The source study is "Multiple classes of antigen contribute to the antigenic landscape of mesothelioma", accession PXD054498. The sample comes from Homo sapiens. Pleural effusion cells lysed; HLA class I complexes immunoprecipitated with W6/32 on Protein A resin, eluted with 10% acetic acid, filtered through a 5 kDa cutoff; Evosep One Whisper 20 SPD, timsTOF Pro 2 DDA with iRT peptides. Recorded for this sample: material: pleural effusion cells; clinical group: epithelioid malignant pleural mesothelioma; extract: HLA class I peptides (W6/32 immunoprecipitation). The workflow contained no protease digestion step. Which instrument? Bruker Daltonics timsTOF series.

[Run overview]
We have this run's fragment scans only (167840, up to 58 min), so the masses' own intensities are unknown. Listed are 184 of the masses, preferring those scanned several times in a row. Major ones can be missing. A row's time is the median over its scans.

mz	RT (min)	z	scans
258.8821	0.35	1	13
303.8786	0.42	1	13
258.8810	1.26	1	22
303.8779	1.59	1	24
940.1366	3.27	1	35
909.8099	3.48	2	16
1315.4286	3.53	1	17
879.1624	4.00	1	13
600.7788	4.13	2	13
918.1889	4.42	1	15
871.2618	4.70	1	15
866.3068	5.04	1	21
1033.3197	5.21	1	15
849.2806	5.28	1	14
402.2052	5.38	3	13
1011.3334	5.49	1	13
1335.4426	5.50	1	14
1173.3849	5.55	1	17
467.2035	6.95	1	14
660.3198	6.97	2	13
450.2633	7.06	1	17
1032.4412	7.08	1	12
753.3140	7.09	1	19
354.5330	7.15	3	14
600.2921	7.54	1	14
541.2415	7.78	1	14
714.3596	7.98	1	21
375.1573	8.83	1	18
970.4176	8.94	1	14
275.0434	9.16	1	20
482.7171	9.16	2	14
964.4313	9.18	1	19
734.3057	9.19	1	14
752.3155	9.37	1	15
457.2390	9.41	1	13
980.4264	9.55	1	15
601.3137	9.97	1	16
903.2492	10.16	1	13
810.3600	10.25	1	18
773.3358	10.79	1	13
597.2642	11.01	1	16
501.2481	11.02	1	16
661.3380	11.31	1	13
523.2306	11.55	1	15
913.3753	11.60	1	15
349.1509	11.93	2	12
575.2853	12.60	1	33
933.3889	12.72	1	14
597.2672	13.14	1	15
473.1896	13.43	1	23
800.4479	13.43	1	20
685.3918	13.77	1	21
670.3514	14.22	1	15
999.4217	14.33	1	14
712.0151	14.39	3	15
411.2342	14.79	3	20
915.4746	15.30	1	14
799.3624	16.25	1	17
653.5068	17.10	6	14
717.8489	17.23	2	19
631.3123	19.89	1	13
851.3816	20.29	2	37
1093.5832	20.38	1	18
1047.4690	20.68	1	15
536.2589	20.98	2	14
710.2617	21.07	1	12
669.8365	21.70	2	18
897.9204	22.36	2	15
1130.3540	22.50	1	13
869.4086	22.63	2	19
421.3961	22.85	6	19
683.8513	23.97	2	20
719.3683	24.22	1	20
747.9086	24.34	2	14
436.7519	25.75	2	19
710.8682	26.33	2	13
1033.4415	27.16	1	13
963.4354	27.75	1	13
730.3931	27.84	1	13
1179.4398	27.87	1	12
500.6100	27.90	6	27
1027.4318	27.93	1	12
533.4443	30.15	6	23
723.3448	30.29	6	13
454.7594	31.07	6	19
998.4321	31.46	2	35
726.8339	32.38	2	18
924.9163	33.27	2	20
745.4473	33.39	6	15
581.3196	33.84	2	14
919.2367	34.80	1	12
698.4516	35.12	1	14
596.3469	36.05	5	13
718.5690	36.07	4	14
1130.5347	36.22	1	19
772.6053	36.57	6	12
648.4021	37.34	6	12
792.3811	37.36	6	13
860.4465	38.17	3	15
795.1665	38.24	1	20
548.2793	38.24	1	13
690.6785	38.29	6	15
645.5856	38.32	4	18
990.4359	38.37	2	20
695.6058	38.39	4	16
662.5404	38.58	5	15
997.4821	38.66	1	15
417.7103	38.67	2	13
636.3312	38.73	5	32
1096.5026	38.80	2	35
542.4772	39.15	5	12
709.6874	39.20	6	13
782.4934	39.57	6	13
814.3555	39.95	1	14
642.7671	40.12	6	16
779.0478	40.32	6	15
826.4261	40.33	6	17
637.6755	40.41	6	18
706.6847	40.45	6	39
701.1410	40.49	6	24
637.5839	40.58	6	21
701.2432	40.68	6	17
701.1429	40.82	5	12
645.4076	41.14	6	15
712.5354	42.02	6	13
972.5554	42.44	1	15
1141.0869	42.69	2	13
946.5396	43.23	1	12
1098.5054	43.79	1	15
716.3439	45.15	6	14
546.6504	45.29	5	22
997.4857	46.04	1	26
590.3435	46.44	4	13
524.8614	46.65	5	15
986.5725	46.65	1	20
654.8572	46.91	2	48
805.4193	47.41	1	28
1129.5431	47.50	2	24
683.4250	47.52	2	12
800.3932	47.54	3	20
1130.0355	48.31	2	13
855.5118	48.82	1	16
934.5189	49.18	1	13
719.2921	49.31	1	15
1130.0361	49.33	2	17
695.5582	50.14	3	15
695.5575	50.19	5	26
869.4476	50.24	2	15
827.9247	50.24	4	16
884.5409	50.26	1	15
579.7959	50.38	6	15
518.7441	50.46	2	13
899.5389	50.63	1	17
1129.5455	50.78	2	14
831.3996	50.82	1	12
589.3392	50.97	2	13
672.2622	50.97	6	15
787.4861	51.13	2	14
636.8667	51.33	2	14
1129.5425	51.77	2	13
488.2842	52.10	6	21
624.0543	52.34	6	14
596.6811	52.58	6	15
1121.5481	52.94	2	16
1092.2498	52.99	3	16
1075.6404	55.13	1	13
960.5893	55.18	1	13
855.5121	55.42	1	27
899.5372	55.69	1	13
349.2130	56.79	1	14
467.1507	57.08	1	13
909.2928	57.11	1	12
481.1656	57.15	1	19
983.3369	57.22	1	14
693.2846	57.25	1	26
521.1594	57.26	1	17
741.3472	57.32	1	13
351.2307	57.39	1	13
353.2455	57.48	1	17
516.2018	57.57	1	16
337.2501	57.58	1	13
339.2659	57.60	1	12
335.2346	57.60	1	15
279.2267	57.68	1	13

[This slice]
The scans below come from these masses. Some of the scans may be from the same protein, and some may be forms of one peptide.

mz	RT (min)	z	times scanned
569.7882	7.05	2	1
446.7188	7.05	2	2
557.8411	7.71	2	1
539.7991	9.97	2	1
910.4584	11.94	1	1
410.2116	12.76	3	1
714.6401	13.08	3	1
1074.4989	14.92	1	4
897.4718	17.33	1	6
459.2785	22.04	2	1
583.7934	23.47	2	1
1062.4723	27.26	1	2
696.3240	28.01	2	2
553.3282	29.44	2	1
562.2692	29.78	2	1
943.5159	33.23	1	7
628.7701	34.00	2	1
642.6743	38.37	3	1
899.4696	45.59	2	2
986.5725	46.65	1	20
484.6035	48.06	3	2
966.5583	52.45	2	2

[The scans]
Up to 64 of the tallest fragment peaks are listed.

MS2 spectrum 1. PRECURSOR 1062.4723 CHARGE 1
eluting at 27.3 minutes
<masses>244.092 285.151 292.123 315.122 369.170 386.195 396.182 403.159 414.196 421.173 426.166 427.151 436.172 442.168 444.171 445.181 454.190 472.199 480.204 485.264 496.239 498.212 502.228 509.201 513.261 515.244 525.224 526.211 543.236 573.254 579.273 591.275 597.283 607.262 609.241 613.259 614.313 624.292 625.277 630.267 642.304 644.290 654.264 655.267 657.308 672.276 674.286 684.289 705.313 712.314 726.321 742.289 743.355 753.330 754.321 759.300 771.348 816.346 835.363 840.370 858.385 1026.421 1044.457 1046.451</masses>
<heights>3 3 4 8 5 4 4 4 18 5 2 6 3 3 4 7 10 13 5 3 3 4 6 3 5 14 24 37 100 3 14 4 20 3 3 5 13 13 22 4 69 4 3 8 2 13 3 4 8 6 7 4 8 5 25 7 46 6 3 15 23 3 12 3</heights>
Best hit: EVENAVESW
Est. probability: 99%
Fragment assignments: 244.092: internal-EN, 285.151: internal-NAV, 292.123: y2, 315.122: internal-ENA, 403.159: y3-H2O, 414.196: internal-VENA, 421.173: y3, 454.190: b4-H2O, 472.199: b4, 502.228: y4-H2O, 515.244: a5, 525.224: b5-H2O, 526.211: b5-NH3, 543.236: b5, 573.254: y5-H2O, 591.275: y5, 614.313: a6, 624.292: b6-H2O, 625.277: b6-NH3, 642.304: b6, 705.313: y6, 743.355: a7, 753.330: b7-H2O, 754.321: b7-NH3, 771.348: b7, 816.346: y7-H2O, 840.370: b8-H2O, 858.385: b8, 1044.457: precursor-H2O

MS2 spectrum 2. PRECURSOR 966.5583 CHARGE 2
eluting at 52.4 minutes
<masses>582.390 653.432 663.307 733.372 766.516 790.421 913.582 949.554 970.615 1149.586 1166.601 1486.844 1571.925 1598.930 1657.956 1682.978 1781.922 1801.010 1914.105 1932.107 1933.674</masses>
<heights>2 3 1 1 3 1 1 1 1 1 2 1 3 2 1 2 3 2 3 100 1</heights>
Best hit: (ac)-AVKKIAIFGATGQTGLTTL
Est. probability: 90%
Fragment assignments: 582.390: b5, 653.432: b6, 766.516: b7, 790.421: y8, 913.582: b8, 970.615: b9, 1149.586: y12-NH3, 1166.601: y12, 1598.930: b16, 1801.010: b18, 1932.107: precursor

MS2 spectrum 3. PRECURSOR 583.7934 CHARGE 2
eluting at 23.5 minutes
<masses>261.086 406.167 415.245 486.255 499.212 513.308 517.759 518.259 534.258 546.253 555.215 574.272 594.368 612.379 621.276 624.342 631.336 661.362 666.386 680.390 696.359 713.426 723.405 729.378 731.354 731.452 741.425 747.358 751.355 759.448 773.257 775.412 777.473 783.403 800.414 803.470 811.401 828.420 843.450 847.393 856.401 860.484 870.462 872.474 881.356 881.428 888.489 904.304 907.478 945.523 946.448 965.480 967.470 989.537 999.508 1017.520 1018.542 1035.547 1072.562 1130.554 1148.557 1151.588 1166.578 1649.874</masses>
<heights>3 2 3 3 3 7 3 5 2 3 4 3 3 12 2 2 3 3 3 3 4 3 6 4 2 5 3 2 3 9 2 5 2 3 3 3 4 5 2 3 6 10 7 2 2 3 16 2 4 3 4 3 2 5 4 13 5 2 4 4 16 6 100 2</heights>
Best hit: ERVKVFEEM
Est. probability: 99%
Fragment assignments: 261.086: y2-H2O, 513.308: b4, 555.215: y4, 594.368: b5-H2O, 612.379: b5, 731.452: a6, 741.425: b6-H2O, 759.448: b6, 860.484: a7, 870.462: b7-H2O, 881.428: y7, 888.489: b7, 989.537: a8, 999.508: b8-H2O, 1017.520: b8, 1166.578: precursor

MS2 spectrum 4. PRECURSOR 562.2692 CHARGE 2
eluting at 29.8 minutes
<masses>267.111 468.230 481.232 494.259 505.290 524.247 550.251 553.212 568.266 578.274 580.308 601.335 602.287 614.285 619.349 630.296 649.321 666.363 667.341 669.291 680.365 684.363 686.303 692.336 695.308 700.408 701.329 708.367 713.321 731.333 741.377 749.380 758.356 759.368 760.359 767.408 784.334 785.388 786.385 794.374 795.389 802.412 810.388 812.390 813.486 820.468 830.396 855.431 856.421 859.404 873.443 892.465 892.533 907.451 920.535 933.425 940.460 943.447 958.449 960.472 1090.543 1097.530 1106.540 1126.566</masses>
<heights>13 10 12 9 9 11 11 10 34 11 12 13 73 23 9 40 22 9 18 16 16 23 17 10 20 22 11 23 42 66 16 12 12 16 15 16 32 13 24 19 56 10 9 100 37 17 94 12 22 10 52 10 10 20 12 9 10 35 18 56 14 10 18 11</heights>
Best hit: YSLEHTVQF
Est. probability: 99%
Fragment assignments: 267.111: internal-EH, 481.232: internal-LEHT, 494.259: y4, 614.285: y5-NH3, 713.321: b6-H2O, 731.333: b6, 760.359: y6, 802.412: a7, 812.390: b7-H2O, 830.396: b7, 855.431: y7-H2O, 856.421: y7-NH3, 873.443: y7, 943.447: y8-NH3, 958.449: b8, 960.472: y8

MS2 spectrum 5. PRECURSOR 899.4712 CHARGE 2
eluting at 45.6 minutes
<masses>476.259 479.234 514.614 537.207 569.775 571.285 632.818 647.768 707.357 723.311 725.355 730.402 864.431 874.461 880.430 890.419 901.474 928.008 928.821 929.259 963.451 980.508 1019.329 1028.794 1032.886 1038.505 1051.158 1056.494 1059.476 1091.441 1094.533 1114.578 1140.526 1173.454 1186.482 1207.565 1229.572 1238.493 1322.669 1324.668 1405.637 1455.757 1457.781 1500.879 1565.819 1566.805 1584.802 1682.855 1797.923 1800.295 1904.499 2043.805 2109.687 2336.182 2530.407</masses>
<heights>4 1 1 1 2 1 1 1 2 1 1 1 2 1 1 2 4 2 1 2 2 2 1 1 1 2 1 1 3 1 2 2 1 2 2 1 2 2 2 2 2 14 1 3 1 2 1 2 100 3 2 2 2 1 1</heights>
Best hit: DVQPPGLKVWSDPFGR
Est. probability: 90%
Fragment assignments: 476.259: y4, 707.357: b7, 864.431: y7, 963.451: y8, 1322.669: b12, 1455.757: y13, 1565.819: y14-H2O, 1566.805: b14, 1682.855: y15, 1797.923: precursor

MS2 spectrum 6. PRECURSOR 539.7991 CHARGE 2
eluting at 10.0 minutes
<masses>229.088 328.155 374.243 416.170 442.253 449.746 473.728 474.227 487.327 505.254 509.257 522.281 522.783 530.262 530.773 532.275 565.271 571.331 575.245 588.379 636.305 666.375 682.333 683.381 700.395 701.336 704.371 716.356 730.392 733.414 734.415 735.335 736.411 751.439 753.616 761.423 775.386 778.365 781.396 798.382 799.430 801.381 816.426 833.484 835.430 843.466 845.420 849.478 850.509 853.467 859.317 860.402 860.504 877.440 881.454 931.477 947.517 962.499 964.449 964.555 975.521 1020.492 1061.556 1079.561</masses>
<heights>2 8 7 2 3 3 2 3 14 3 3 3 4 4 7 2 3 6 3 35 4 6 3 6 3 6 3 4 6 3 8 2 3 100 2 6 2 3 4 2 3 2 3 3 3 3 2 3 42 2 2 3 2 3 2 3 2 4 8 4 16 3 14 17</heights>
Best hit: NNVYTIAKR
Est. probability: 99%
Fragment assignments: 229.088: b2, 328.155: b3, 374.243: y3, 487.327: y4, 530.773: precursor-H2O 2+, 571.331: y5-NH3, 575.245: b5-NH3, 588.379: y5, 733.414: y6-H2O, 734.415: y6-NH3, 751.439: y6, 833.484: y7-NH3, 850.509: y7, 947.517: y8-NH3, 964.555: y8

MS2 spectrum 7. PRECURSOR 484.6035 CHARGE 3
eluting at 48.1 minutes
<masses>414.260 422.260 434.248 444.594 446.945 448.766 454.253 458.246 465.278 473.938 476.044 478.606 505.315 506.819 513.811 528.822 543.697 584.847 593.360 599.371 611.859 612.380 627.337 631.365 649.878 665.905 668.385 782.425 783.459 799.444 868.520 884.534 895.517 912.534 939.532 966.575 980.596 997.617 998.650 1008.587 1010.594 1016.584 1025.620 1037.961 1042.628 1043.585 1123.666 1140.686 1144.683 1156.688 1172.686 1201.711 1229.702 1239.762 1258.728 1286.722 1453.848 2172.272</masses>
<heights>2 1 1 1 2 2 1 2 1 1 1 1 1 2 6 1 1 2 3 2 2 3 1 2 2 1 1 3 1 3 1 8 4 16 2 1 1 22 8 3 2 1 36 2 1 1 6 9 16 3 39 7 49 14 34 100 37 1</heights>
Best hit: SRNLRTALIFGGF
Est. probability: 95%
Fragment assignments: 478.606: precursor-H2O 3+, 782.425: b7-NH3, 799.444: b7, 884.534: a8, 895.517: b8-NH3, 912.534: b8, 997.617: a9, 1008.587: b9-NH3, 1025.620: b9, 1144.683: a10, 1172.686: b10, 1201.711: a11, 1229.702: b11, 1258.728: a12, 1286.722: b12

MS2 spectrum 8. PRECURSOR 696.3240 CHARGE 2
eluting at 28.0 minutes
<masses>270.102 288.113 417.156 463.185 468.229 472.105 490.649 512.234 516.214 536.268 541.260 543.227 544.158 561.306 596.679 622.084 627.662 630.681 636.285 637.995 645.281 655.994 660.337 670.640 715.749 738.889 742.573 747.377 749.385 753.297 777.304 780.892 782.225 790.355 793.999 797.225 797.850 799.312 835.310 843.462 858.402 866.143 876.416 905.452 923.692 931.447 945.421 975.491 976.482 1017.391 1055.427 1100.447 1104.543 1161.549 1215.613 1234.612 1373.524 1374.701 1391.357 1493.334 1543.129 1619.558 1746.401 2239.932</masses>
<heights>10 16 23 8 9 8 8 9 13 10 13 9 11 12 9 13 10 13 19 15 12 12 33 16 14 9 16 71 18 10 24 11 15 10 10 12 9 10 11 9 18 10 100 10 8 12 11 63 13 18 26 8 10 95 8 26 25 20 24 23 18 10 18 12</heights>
Best hit: TEGEVESGELRW
Est. probability: 99%
Fragment assignments: 270.102: b3-H2O, 288.113: b3, 417.156: b4, 516.214: b5, 645.281: b6, 660.337: y5, 747.377: y6, 858.402: y7-H2O, 876.416: y7, 975.491: y8, 976.482: y8 M+1, 1104.543: y9, 1161.549: y10

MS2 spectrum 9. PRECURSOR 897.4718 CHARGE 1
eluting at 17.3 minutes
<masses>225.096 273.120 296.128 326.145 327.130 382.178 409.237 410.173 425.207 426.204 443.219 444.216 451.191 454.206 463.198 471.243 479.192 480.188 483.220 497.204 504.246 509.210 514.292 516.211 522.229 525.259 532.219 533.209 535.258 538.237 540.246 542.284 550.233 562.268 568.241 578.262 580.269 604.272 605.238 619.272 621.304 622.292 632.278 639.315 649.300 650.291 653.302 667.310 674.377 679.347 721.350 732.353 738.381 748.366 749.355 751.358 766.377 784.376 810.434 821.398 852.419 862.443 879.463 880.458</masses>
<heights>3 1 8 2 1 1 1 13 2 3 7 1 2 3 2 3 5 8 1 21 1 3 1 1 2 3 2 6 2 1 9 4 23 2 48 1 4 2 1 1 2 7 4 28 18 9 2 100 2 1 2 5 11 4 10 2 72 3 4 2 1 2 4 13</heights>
Best hit: SHANSAVVL
Est. probability: 99%
Fragment assignments: 225.096: b2, 273.120: internal-ANS, 296.128: b3, 382.178: a4, 410.173: b4, 479.192: b5-H2O, 497.204: b5, 540.246: a6, 550.233: b6-H2O, 568.241: b6, 639.315: a7, 649.300: b7-H2O, 650.291: b7-NH3, 667.310: b7, 738.381: a8, 748.366: b8-H2O, 749.355: b8-NH3, 766.377: b8, 810.434: y8, 879.463: precursor-H2O

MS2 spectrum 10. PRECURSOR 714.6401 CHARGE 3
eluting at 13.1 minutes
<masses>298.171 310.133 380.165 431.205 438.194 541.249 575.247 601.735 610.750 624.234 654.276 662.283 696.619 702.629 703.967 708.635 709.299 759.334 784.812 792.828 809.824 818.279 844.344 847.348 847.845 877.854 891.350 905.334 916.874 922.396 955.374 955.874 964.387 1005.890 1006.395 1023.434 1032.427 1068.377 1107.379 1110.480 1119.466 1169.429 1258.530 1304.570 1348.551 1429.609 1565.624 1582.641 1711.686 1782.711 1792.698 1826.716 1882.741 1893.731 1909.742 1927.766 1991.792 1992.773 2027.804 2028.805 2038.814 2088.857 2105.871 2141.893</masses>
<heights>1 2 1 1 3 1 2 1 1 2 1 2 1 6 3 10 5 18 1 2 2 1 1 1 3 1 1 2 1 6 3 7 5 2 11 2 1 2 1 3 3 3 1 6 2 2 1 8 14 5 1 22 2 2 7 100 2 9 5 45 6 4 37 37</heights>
Best hit: LTTDEYDGHSTYPSHQYQ
Est. probability: 99%
Fragment assignments: 298.171: b3-H2O, 310.133: y2, 380.165: y6 2+, 431.205: b4, 438.194: y3, 575.247: y4, 601.735: b11-H2O 2+, 610.750: b11 2+, 662.283: y5, 708.635: precursor-H2O 3+, 759.334: y6, 847.348: y14-H2O 2+, 847.845: y14-NH3 2+, 905.334: y15-NH3 2+, 916.874: b16 2+, 922.396: y7, 955.374: y16-H2O 2+, 955.874: y16-NH3 2+, 964.387: y16 2+, 1005.890: y17-H2O 2+, 1006.395: y8-NH3, 1023.434: y8, 1032.427: b9, 1110.480: y9, 1119.466: b10, 1304.570: y11, 1565.624: y13-NH3, 1582.641: y13, 1711.686: y14, 1826.716: y15, 1909.742: y16-H2O, 1927.766: y16, 2028.805: y17, 2141.893: precursor

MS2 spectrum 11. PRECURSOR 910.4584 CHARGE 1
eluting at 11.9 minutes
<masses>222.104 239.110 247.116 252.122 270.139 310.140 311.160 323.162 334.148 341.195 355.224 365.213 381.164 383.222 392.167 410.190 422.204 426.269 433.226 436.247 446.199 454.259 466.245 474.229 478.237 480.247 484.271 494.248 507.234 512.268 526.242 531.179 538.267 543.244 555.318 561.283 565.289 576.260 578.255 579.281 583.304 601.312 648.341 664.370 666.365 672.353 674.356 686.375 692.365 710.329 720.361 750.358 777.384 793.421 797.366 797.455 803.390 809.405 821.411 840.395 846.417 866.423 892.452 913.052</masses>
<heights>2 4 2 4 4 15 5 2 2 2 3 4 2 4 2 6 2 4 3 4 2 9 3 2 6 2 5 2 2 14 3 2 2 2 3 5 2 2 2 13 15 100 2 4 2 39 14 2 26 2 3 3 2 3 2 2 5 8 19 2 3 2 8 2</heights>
Best hit: THAPATLEA
Est. probability: 99%
Fragment assignments: 239.110: b2, 270.139: internal-PAT, 310.140: b3, 383.222: internal-PATL, 433.226: y4, 478.237: b5, 512.268: internal-PATLE, 561.283: b6-H2O, 579.281: b6, 583.304: y6-H2O, 601.312: y6, 664.370: a7, 672.353: y7, 674.356: b7-H2O, 692.365: b7, 793.421: a8, 803.390: b8-H2O, 809.405: y8, 821.411: b8, 892.452: precursor-H2O

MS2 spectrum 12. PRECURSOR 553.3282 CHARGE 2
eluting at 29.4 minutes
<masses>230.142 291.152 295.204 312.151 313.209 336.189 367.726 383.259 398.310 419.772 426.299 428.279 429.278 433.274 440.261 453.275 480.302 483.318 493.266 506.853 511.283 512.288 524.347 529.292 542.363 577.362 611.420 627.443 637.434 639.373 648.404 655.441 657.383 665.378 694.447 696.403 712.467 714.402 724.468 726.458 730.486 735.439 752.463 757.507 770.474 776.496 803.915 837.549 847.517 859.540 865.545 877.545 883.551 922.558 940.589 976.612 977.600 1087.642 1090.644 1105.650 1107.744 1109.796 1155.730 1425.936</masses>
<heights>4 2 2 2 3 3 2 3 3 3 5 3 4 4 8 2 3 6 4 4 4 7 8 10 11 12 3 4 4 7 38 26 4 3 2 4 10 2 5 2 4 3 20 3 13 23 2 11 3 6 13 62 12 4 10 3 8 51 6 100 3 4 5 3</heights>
Best hit: EVTKAKIIGF
Est. probability: 75%
Alternative assignments: EVTKAKLLGF, probability 20%
Leucine and isoleucine cannot be told apart here.
Fragment assignments (best match): 312.151: b3-H2O, 336.189: y3, 426.299: internal-AKII, 429.278: internal-TKAK, 433.274: b8-H2O 2+, 480.302: y9-NH3 2+, 511.283: b5-H2O, 529.292: b5, 577.362: y5, 639.373: b6-H2O, 648.404: y6, 657.383: b6, 752.463: b7-H2O, 770.474: b7, 776.496: y7, 859.540: y8-H2O, 865.545: b8-H2O, 877.545: y8, 883.551: b8, 922.558: b9-H2O, 940.589: b9, 976.612: y9, 1105.650: precursor

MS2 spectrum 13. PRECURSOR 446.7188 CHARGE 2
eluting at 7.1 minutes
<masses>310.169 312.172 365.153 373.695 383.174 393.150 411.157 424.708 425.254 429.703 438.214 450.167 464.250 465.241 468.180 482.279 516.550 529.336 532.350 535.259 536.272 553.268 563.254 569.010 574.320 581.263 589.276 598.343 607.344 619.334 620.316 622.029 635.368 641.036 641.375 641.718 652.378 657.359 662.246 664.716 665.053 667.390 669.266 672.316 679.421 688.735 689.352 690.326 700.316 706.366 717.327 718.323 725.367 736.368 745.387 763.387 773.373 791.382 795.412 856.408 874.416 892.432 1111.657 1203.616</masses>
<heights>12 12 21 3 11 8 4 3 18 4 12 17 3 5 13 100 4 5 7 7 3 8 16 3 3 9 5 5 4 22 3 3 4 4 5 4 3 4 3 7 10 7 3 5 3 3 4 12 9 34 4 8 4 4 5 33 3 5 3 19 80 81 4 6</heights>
Best hit: EGSHGIHR
Est. probability: 99%
Fragment assignments: 310.169: y5 2+, 312.172: y2, 393.150: b4-H2O, 411.157: b4, 425.254: y3, 438.214: precursor-NH3 2+, 450.167: b5-H2O, 465.241: y4-NH3, 468.180: b5, 482.279: y4, 553.268: a6, 563.254: b6-H2O, 581.263: b6, 619.334: y5, 689.352: y6-NH3, 690.326: a7, 700.316: b7-H2O, 706.366: y6, 718.323: b7, 745.387: y7-H2O, 763.387: y7, 892.432: precursor

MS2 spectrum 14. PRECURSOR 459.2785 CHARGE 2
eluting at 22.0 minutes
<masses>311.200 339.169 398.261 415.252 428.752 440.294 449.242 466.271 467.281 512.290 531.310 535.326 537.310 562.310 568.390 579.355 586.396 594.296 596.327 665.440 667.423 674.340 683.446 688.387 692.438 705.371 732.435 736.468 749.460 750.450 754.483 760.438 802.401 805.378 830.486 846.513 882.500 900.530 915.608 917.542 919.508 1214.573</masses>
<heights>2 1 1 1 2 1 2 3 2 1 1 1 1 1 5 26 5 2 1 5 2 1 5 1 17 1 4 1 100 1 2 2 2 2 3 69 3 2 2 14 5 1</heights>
Best hit: APGIIRKY
Est. probability: 99%
Fragment assignments: 415.252: y7-NH3 2+, 440.294: internal-GIIR, 449.242: y3-NH3, 466.271: y3, 579.355: y4, 665.440: internal-PGIIRK, 692.438: y5, 732.435: y6-NH3, 736.468: b7, 749.460: y6, 846.513: y7, 917.542: precursor

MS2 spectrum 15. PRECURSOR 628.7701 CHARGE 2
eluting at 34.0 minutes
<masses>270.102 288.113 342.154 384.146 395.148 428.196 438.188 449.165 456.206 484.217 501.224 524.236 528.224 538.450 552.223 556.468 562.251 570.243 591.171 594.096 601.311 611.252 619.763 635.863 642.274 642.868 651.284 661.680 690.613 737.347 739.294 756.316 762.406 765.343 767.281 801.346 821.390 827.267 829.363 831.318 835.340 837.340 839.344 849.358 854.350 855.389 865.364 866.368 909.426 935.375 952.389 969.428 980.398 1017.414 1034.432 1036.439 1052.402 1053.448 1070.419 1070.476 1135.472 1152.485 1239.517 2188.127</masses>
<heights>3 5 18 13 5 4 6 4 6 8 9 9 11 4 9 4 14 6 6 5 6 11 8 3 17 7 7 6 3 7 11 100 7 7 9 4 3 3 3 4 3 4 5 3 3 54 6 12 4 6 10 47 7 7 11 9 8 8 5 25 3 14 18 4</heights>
Best hit: DATNVNNWHW
Est. probability: 99%
Fragment assignments: 270.102: b3-H2O, 288.113: b3, 342.154: y2, 384.146: b4-H2O, 428.196: y6 2+, 438.188: internal-NWH, 501.224: b5, 552.223: internal-NNWH, 562.251: y9-H2O 2+, 619.763: precursor-H2O 2+, 642.274: y4, 739.294: y5-NH3, 756.316: y5, 855.389: y6, 952.389: y7-NH3, 969.428: y7, 1034.432: b9-H2O, 1053.448: y8-NH3, 1070.476: y8

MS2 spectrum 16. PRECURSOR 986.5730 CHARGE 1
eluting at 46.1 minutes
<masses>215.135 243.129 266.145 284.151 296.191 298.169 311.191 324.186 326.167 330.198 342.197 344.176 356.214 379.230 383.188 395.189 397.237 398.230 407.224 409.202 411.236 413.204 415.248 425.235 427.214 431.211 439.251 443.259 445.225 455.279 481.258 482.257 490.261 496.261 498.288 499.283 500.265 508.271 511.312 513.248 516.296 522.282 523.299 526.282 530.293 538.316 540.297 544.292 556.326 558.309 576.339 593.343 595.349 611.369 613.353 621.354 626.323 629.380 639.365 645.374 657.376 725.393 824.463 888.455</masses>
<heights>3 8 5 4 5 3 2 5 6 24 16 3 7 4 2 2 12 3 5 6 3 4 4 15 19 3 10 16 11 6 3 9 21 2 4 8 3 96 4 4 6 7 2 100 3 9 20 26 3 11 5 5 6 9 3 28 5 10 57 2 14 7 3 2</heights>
Best hit: EIVTTIPTI
Est. probability: 99%
Fragment assignments: 215.135: a2, 243.129: b2, 330.198: y3, 342.197: b3, 415.248: internal-IVTT, 425.235: b4-H2O, 516.296: a5, 526.282: b5-H2O, 544.292: b5, 629.380: a6, 639.365: b6-H2O, 645.374: y6, 657.376: b6

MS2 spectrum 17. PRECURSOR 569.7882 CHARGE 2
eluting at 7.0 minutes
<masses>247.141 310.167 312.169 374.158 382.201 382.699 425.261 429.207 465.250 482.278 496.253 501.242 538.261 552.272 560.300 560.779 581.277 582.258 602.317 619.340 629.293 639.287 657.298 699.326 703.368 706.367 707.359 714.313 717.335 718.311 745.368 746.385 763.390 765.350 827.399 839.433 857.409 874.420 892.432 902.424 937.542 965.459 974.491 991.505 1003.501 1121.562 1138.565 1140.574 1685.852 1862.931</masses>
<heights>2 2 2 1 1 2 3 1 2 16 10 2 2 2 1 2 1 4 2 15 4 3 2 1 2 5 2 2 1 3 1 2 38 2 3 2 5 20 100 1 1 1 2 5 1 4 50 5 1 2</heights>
Against scan 13, this peptide measures about 246.14 Da heavier. Shared peaks include that scan's y2, y3, y4, y5, y5 2+, y6 and y7. Moved by the same mass: that scan's b4 to 657.298 (b6 here), b5 to 714.313 (b7 here), b6 to 827.399 (b8 here).
Best hit: FVEGSHGIHR
Est. probability: 99%
Fragment assignments: 247.141: b2, 310.167: y5 2+, 312.169: y2, 382.201: y7 2+, 425.261: y3, 465.250: y4-NH3, 482.278: y4, 496.253: y9 2+, 560.779: precursor-H2O 2+, 602.317: y5-NH3, 619.340: y5, 629.293: a6, 639.287: b6-H2O, 657.298: b6, 706.367: y6, 707.359: y6 M+1, 714.313: b7, 745.368: y7-H2O, 763.390: y7, 827.399: b8, 874.420: y8-H2O, 892.432: y8, 974.491: y9-NH3, 991.505: y9, 1138.565: precursor

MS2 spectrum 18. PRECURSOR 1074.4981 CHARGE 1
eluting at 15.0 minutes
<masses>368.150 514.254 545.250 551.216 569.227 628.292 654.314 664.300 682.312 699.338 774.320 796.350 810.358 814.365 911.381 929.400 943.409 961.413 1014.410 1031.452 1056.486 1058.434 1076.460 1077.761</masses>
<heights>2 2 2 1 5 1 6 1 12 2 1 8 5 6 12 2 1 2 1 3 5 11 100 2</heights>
Best hit: ERIDNADEL
Est. probability: 98%
Fragment assignments: 514.254: b4, 628.292: b5, 682.312: b6-NH3, 699.338: b6, 796.350: b7-H2O, 814.365: b7, 943.409: b8, 1056.486: precursor-H2O

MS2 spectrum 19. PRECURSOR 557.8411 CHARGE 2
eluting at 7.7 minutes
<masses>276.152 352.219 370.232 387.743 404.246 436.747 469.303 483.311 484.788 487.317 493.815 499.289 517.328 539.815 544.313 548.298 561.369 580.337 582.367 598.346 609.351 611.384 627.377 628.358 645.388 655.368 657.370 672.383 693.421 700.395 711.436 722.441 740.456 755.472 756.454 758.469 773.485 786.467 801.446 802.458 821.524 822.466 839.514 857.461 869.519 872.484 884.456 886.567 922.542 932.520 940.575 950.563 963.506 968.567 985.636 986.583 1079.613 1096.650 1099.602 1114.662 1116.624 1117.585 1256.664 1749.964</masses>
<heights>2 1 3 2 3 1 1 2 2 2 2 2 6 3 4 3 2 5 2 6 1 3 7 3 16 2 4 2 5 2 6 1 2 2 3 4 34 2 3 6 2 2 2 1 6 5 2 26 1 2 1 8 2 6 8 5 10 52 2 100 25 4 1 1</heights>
Best hit: EVIKQLKEK
Est. probability: 99%
Fragment assignments: 276.152: y2, 404.246: y3, 469.303: internal-VIKQ, 484.788: b8 2+, 499.289: internal-QLKE, 517.328: y4, 580.337: b5-H2O, 598.346: b5, 627.377: y5-H2O, 628.358: y5-NH3, 645.388: y5, 693.421: b6-H2O, 711.436: b6, 755.472: y6-H2O, 756.454: y6-NH3, 773.485: y6, 821.524: b7-H2O, 839.514: b7, 869.519: y7-NH3, 886.567: y7, 940.575: a8, 950.563: b8-H2O, 968.567: b8, 985.636: y8, 1114.662: precursor

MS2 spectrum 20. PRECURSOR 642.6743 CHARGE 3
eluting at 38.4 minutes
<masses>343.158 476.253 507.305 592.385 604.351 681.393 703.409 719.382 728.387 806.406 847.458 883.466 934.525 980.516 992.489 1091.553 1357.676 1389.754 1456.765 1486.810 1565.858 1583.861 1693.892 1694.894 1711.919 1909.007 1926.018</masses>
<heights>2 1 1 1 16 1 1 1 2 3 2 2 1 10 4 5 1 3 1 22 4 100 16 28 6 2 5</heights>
Best hit: DVQPPGLKVWSDPFGRK
Est. probability: 99%
Fragment assignments: 343.158: b3, 507.305: y4, 592.385: internal-PPGLKV, 604.351: y5, 719.382: y6, 806.406: y7, 847.458: y15-H2O 2+, 934.525: b9, 992.489: y8, 1091.553: y9, 1389.754: y12, 1486.810: y13, 1565.858: y14-H2O, 1583.861: y14, 1693.892: y15-H2O, 1694.894: y15-NH3, 1711.919: y15, 1926.018: precursor

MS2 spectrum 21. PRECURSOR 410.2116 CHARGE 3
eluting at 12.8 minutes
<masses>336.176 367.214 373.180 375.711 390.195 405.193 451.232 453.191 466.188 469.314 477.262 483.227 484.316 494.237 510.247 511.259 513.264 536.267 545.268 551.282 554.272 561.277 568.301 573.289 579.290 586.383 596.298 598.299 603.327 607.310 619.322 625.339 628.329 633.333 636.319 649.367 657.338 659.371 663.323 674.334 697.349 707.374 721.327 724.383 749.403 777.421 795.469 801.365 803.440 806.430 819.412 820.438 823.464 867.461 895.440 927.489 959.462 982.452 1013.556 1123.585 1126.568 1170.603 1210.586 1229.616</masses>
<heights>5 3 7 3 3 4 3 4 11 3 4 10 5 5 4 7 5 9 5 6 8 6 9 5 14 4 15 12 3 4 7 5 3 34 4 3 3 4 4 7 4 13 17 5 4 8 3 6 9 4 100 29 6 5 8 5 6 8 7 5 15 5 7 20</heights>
Best hit: not identified

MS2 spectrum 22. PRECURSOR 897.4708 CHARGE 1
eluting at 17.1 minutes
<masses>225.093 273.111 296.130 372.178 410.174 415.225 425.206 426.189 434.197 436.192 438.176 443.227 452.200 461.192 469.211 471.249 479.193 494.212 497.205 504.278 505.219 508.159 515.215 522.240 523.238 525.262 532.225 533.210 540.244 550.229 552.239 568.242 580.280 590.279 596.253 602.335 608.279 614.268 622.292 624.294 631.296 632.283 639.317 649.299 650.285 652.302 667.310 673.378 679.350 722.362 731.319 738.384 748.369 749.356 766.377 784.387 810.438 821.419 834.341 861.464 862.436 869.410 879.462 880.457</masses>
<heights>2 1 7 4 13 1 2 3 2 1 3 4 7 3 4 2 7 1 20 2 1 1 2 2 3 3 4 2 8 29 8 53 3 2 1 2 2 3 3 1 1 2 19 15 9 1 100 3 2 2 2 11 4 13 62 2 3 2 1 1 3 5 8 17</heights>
Same precursor as scan 9 and at about the same time. Shared peaks include scan 9's b2, b3, b4, b5, b6, b7, b8 and y8.
Best hit: SHANSAVVL
Est. probability: 99%
Fragment assignments: 225.093: b2, 296.130: b3, 372.178: internal-NSAV, 410.174: b4, 469.211: a5, 479.193: b5-H2O, 497.205: b5, 540.244: a6, 550.229: b6-H2O, 568.242: b6, 639.317: a7, 649.299: b7-H2O, 650.285: b7-NH3, 667.310: b7, 673.378: y7, 738.384: a8, 748.369: b8-H2O, 749.356: b8-NH3, 766.377: b8, 810.438: y8, 879.462: precursor-H2O

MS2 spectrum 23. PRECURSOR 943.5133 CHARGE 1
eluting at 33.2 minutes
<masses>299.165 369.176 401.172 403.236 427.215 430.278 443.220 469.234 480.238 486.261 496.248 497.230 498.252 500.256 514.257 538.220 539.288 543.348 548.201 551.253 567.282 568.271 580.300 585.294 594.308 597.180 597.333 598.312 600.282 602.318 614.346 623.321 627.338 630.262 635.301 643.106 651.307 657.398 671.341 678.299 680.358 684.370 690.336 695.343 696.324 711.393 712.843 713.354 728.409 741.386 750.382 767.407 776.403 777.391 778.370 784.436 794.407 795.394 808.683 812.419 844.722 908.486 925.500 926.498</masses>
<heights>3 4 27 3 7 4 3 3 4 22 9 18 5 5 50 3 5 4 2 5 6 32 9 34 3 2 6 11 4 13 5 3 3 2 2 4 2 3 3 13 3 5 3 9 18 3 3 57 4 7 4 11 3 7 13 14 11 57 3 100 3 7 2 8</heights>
Best hit: SQANIAQVL
Est. probability: 99%
Fragment assignments: 299.165: internal-ANI, 401.172: b4, 486.261: a5, 496.248: b5-H2O, 497.230: b5-NH3, 514.257: b5, 543.348: y5, 567.282: b6-H2O, 568.271: b6-NH3, 585.294: b6, 657.398: y6, 695.343: b7-H2O, 696.324: b7-NH3, 711.393: y7-NH3, 713.354: b7, 728.409: y7, 794.407: b8-H2O, 795.394: b8-NH3, 812.419: b8, 925.500: precursor-H2O, 926.498: precursor-NH3

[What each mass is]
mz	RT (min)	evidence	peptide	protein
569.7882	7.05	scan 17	FVEGSHGIHR	AP2B1
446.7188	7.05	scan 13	EGSHGIHR	AP2B1
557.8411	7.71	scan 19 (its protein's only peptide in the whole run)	EVIKQLKEK	SBDS (rests on one peptide)
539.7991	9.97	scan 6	NNVYTIAKR	AP2B1
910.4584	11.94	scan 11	THAPATLEA	AHSA1
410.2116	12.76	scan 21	unknown	-
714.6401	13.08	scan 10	LTTDEYDGHSTYPSHQYQ	BLVRB
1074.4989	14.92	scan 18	ERIDNADEL	AP2B1 (or a close relative)
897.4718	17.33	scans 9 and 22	SHANSAVVL	AP2B1 (or a close relative)
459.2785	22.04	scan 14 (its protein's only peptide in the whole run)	APGIIRKY	CHST10 (rests on one peptide)
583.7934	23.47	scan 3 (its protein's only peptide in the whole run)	ERVKVFEEM	GLCCI1 (rests on one peptide)
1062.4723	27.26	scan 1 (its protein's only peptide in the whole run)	EVENAVESW	CAPZA2 (rests on one peptide)
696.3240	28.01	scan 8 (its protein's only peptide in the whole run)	TEGEVESGELRW	LBH (rests on one peptide)
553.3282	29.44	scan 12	EVTKAKIIGF (I or L uncertain)	AP2A2 (or a close relative)
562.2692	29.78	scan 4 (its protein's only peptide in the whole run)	YSLEHTVQF	N4BP2 (rests on one peptide)
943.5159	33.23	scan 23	SQANIAQVL	AP2B1 (or a close relative)
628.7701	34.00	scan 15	DATNVNNWHW	AHSA1
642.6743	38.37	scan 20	DVQPPGLKVWSDPFGRK	SMIM20
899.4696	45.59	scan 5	DVQPPGLKVWSDPFGR	SMIM20
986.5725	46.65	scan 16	EIVTTIPTI	ARF1 (or a close relative)
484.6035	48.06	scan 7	SRNLRTALIFGGF	SMIM20
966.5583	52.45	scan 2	(ac)-AVKKIAIFGATGQTGLTTL	BLVRB

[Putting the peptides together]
- Scans 2 and 10: 2 peptides of Flavin reductase (NADPH) (BLVRB, P30043). These scans cover residues 2-20 and 189-206 of its 206 residues.
- Scans 5, 7 and 20: 3 peptides of Small integral membrane protein 20 (SMIM20, Q8N5G0). These scans cover residues 2-14 and 51-67 of its 67 residues.
- Scans 6, 9, 13, 17, 18, 22 and 23: 6 peptides of AP-2 complex subunit beta (AP2B1, P63010). These scans cover residues 249-257, 347-355, 457-465, 581-590 and 871-879 of its 937 residues. 3 of the peptides could also come from a close relative.
- Scans 11 and 15: 2 peptides of Activator of 90 kDa heat shock protein ATPase homolog 1 (AHSA1, O95433). These scans cover residues 18-27 and 236-244 of its 338 residues.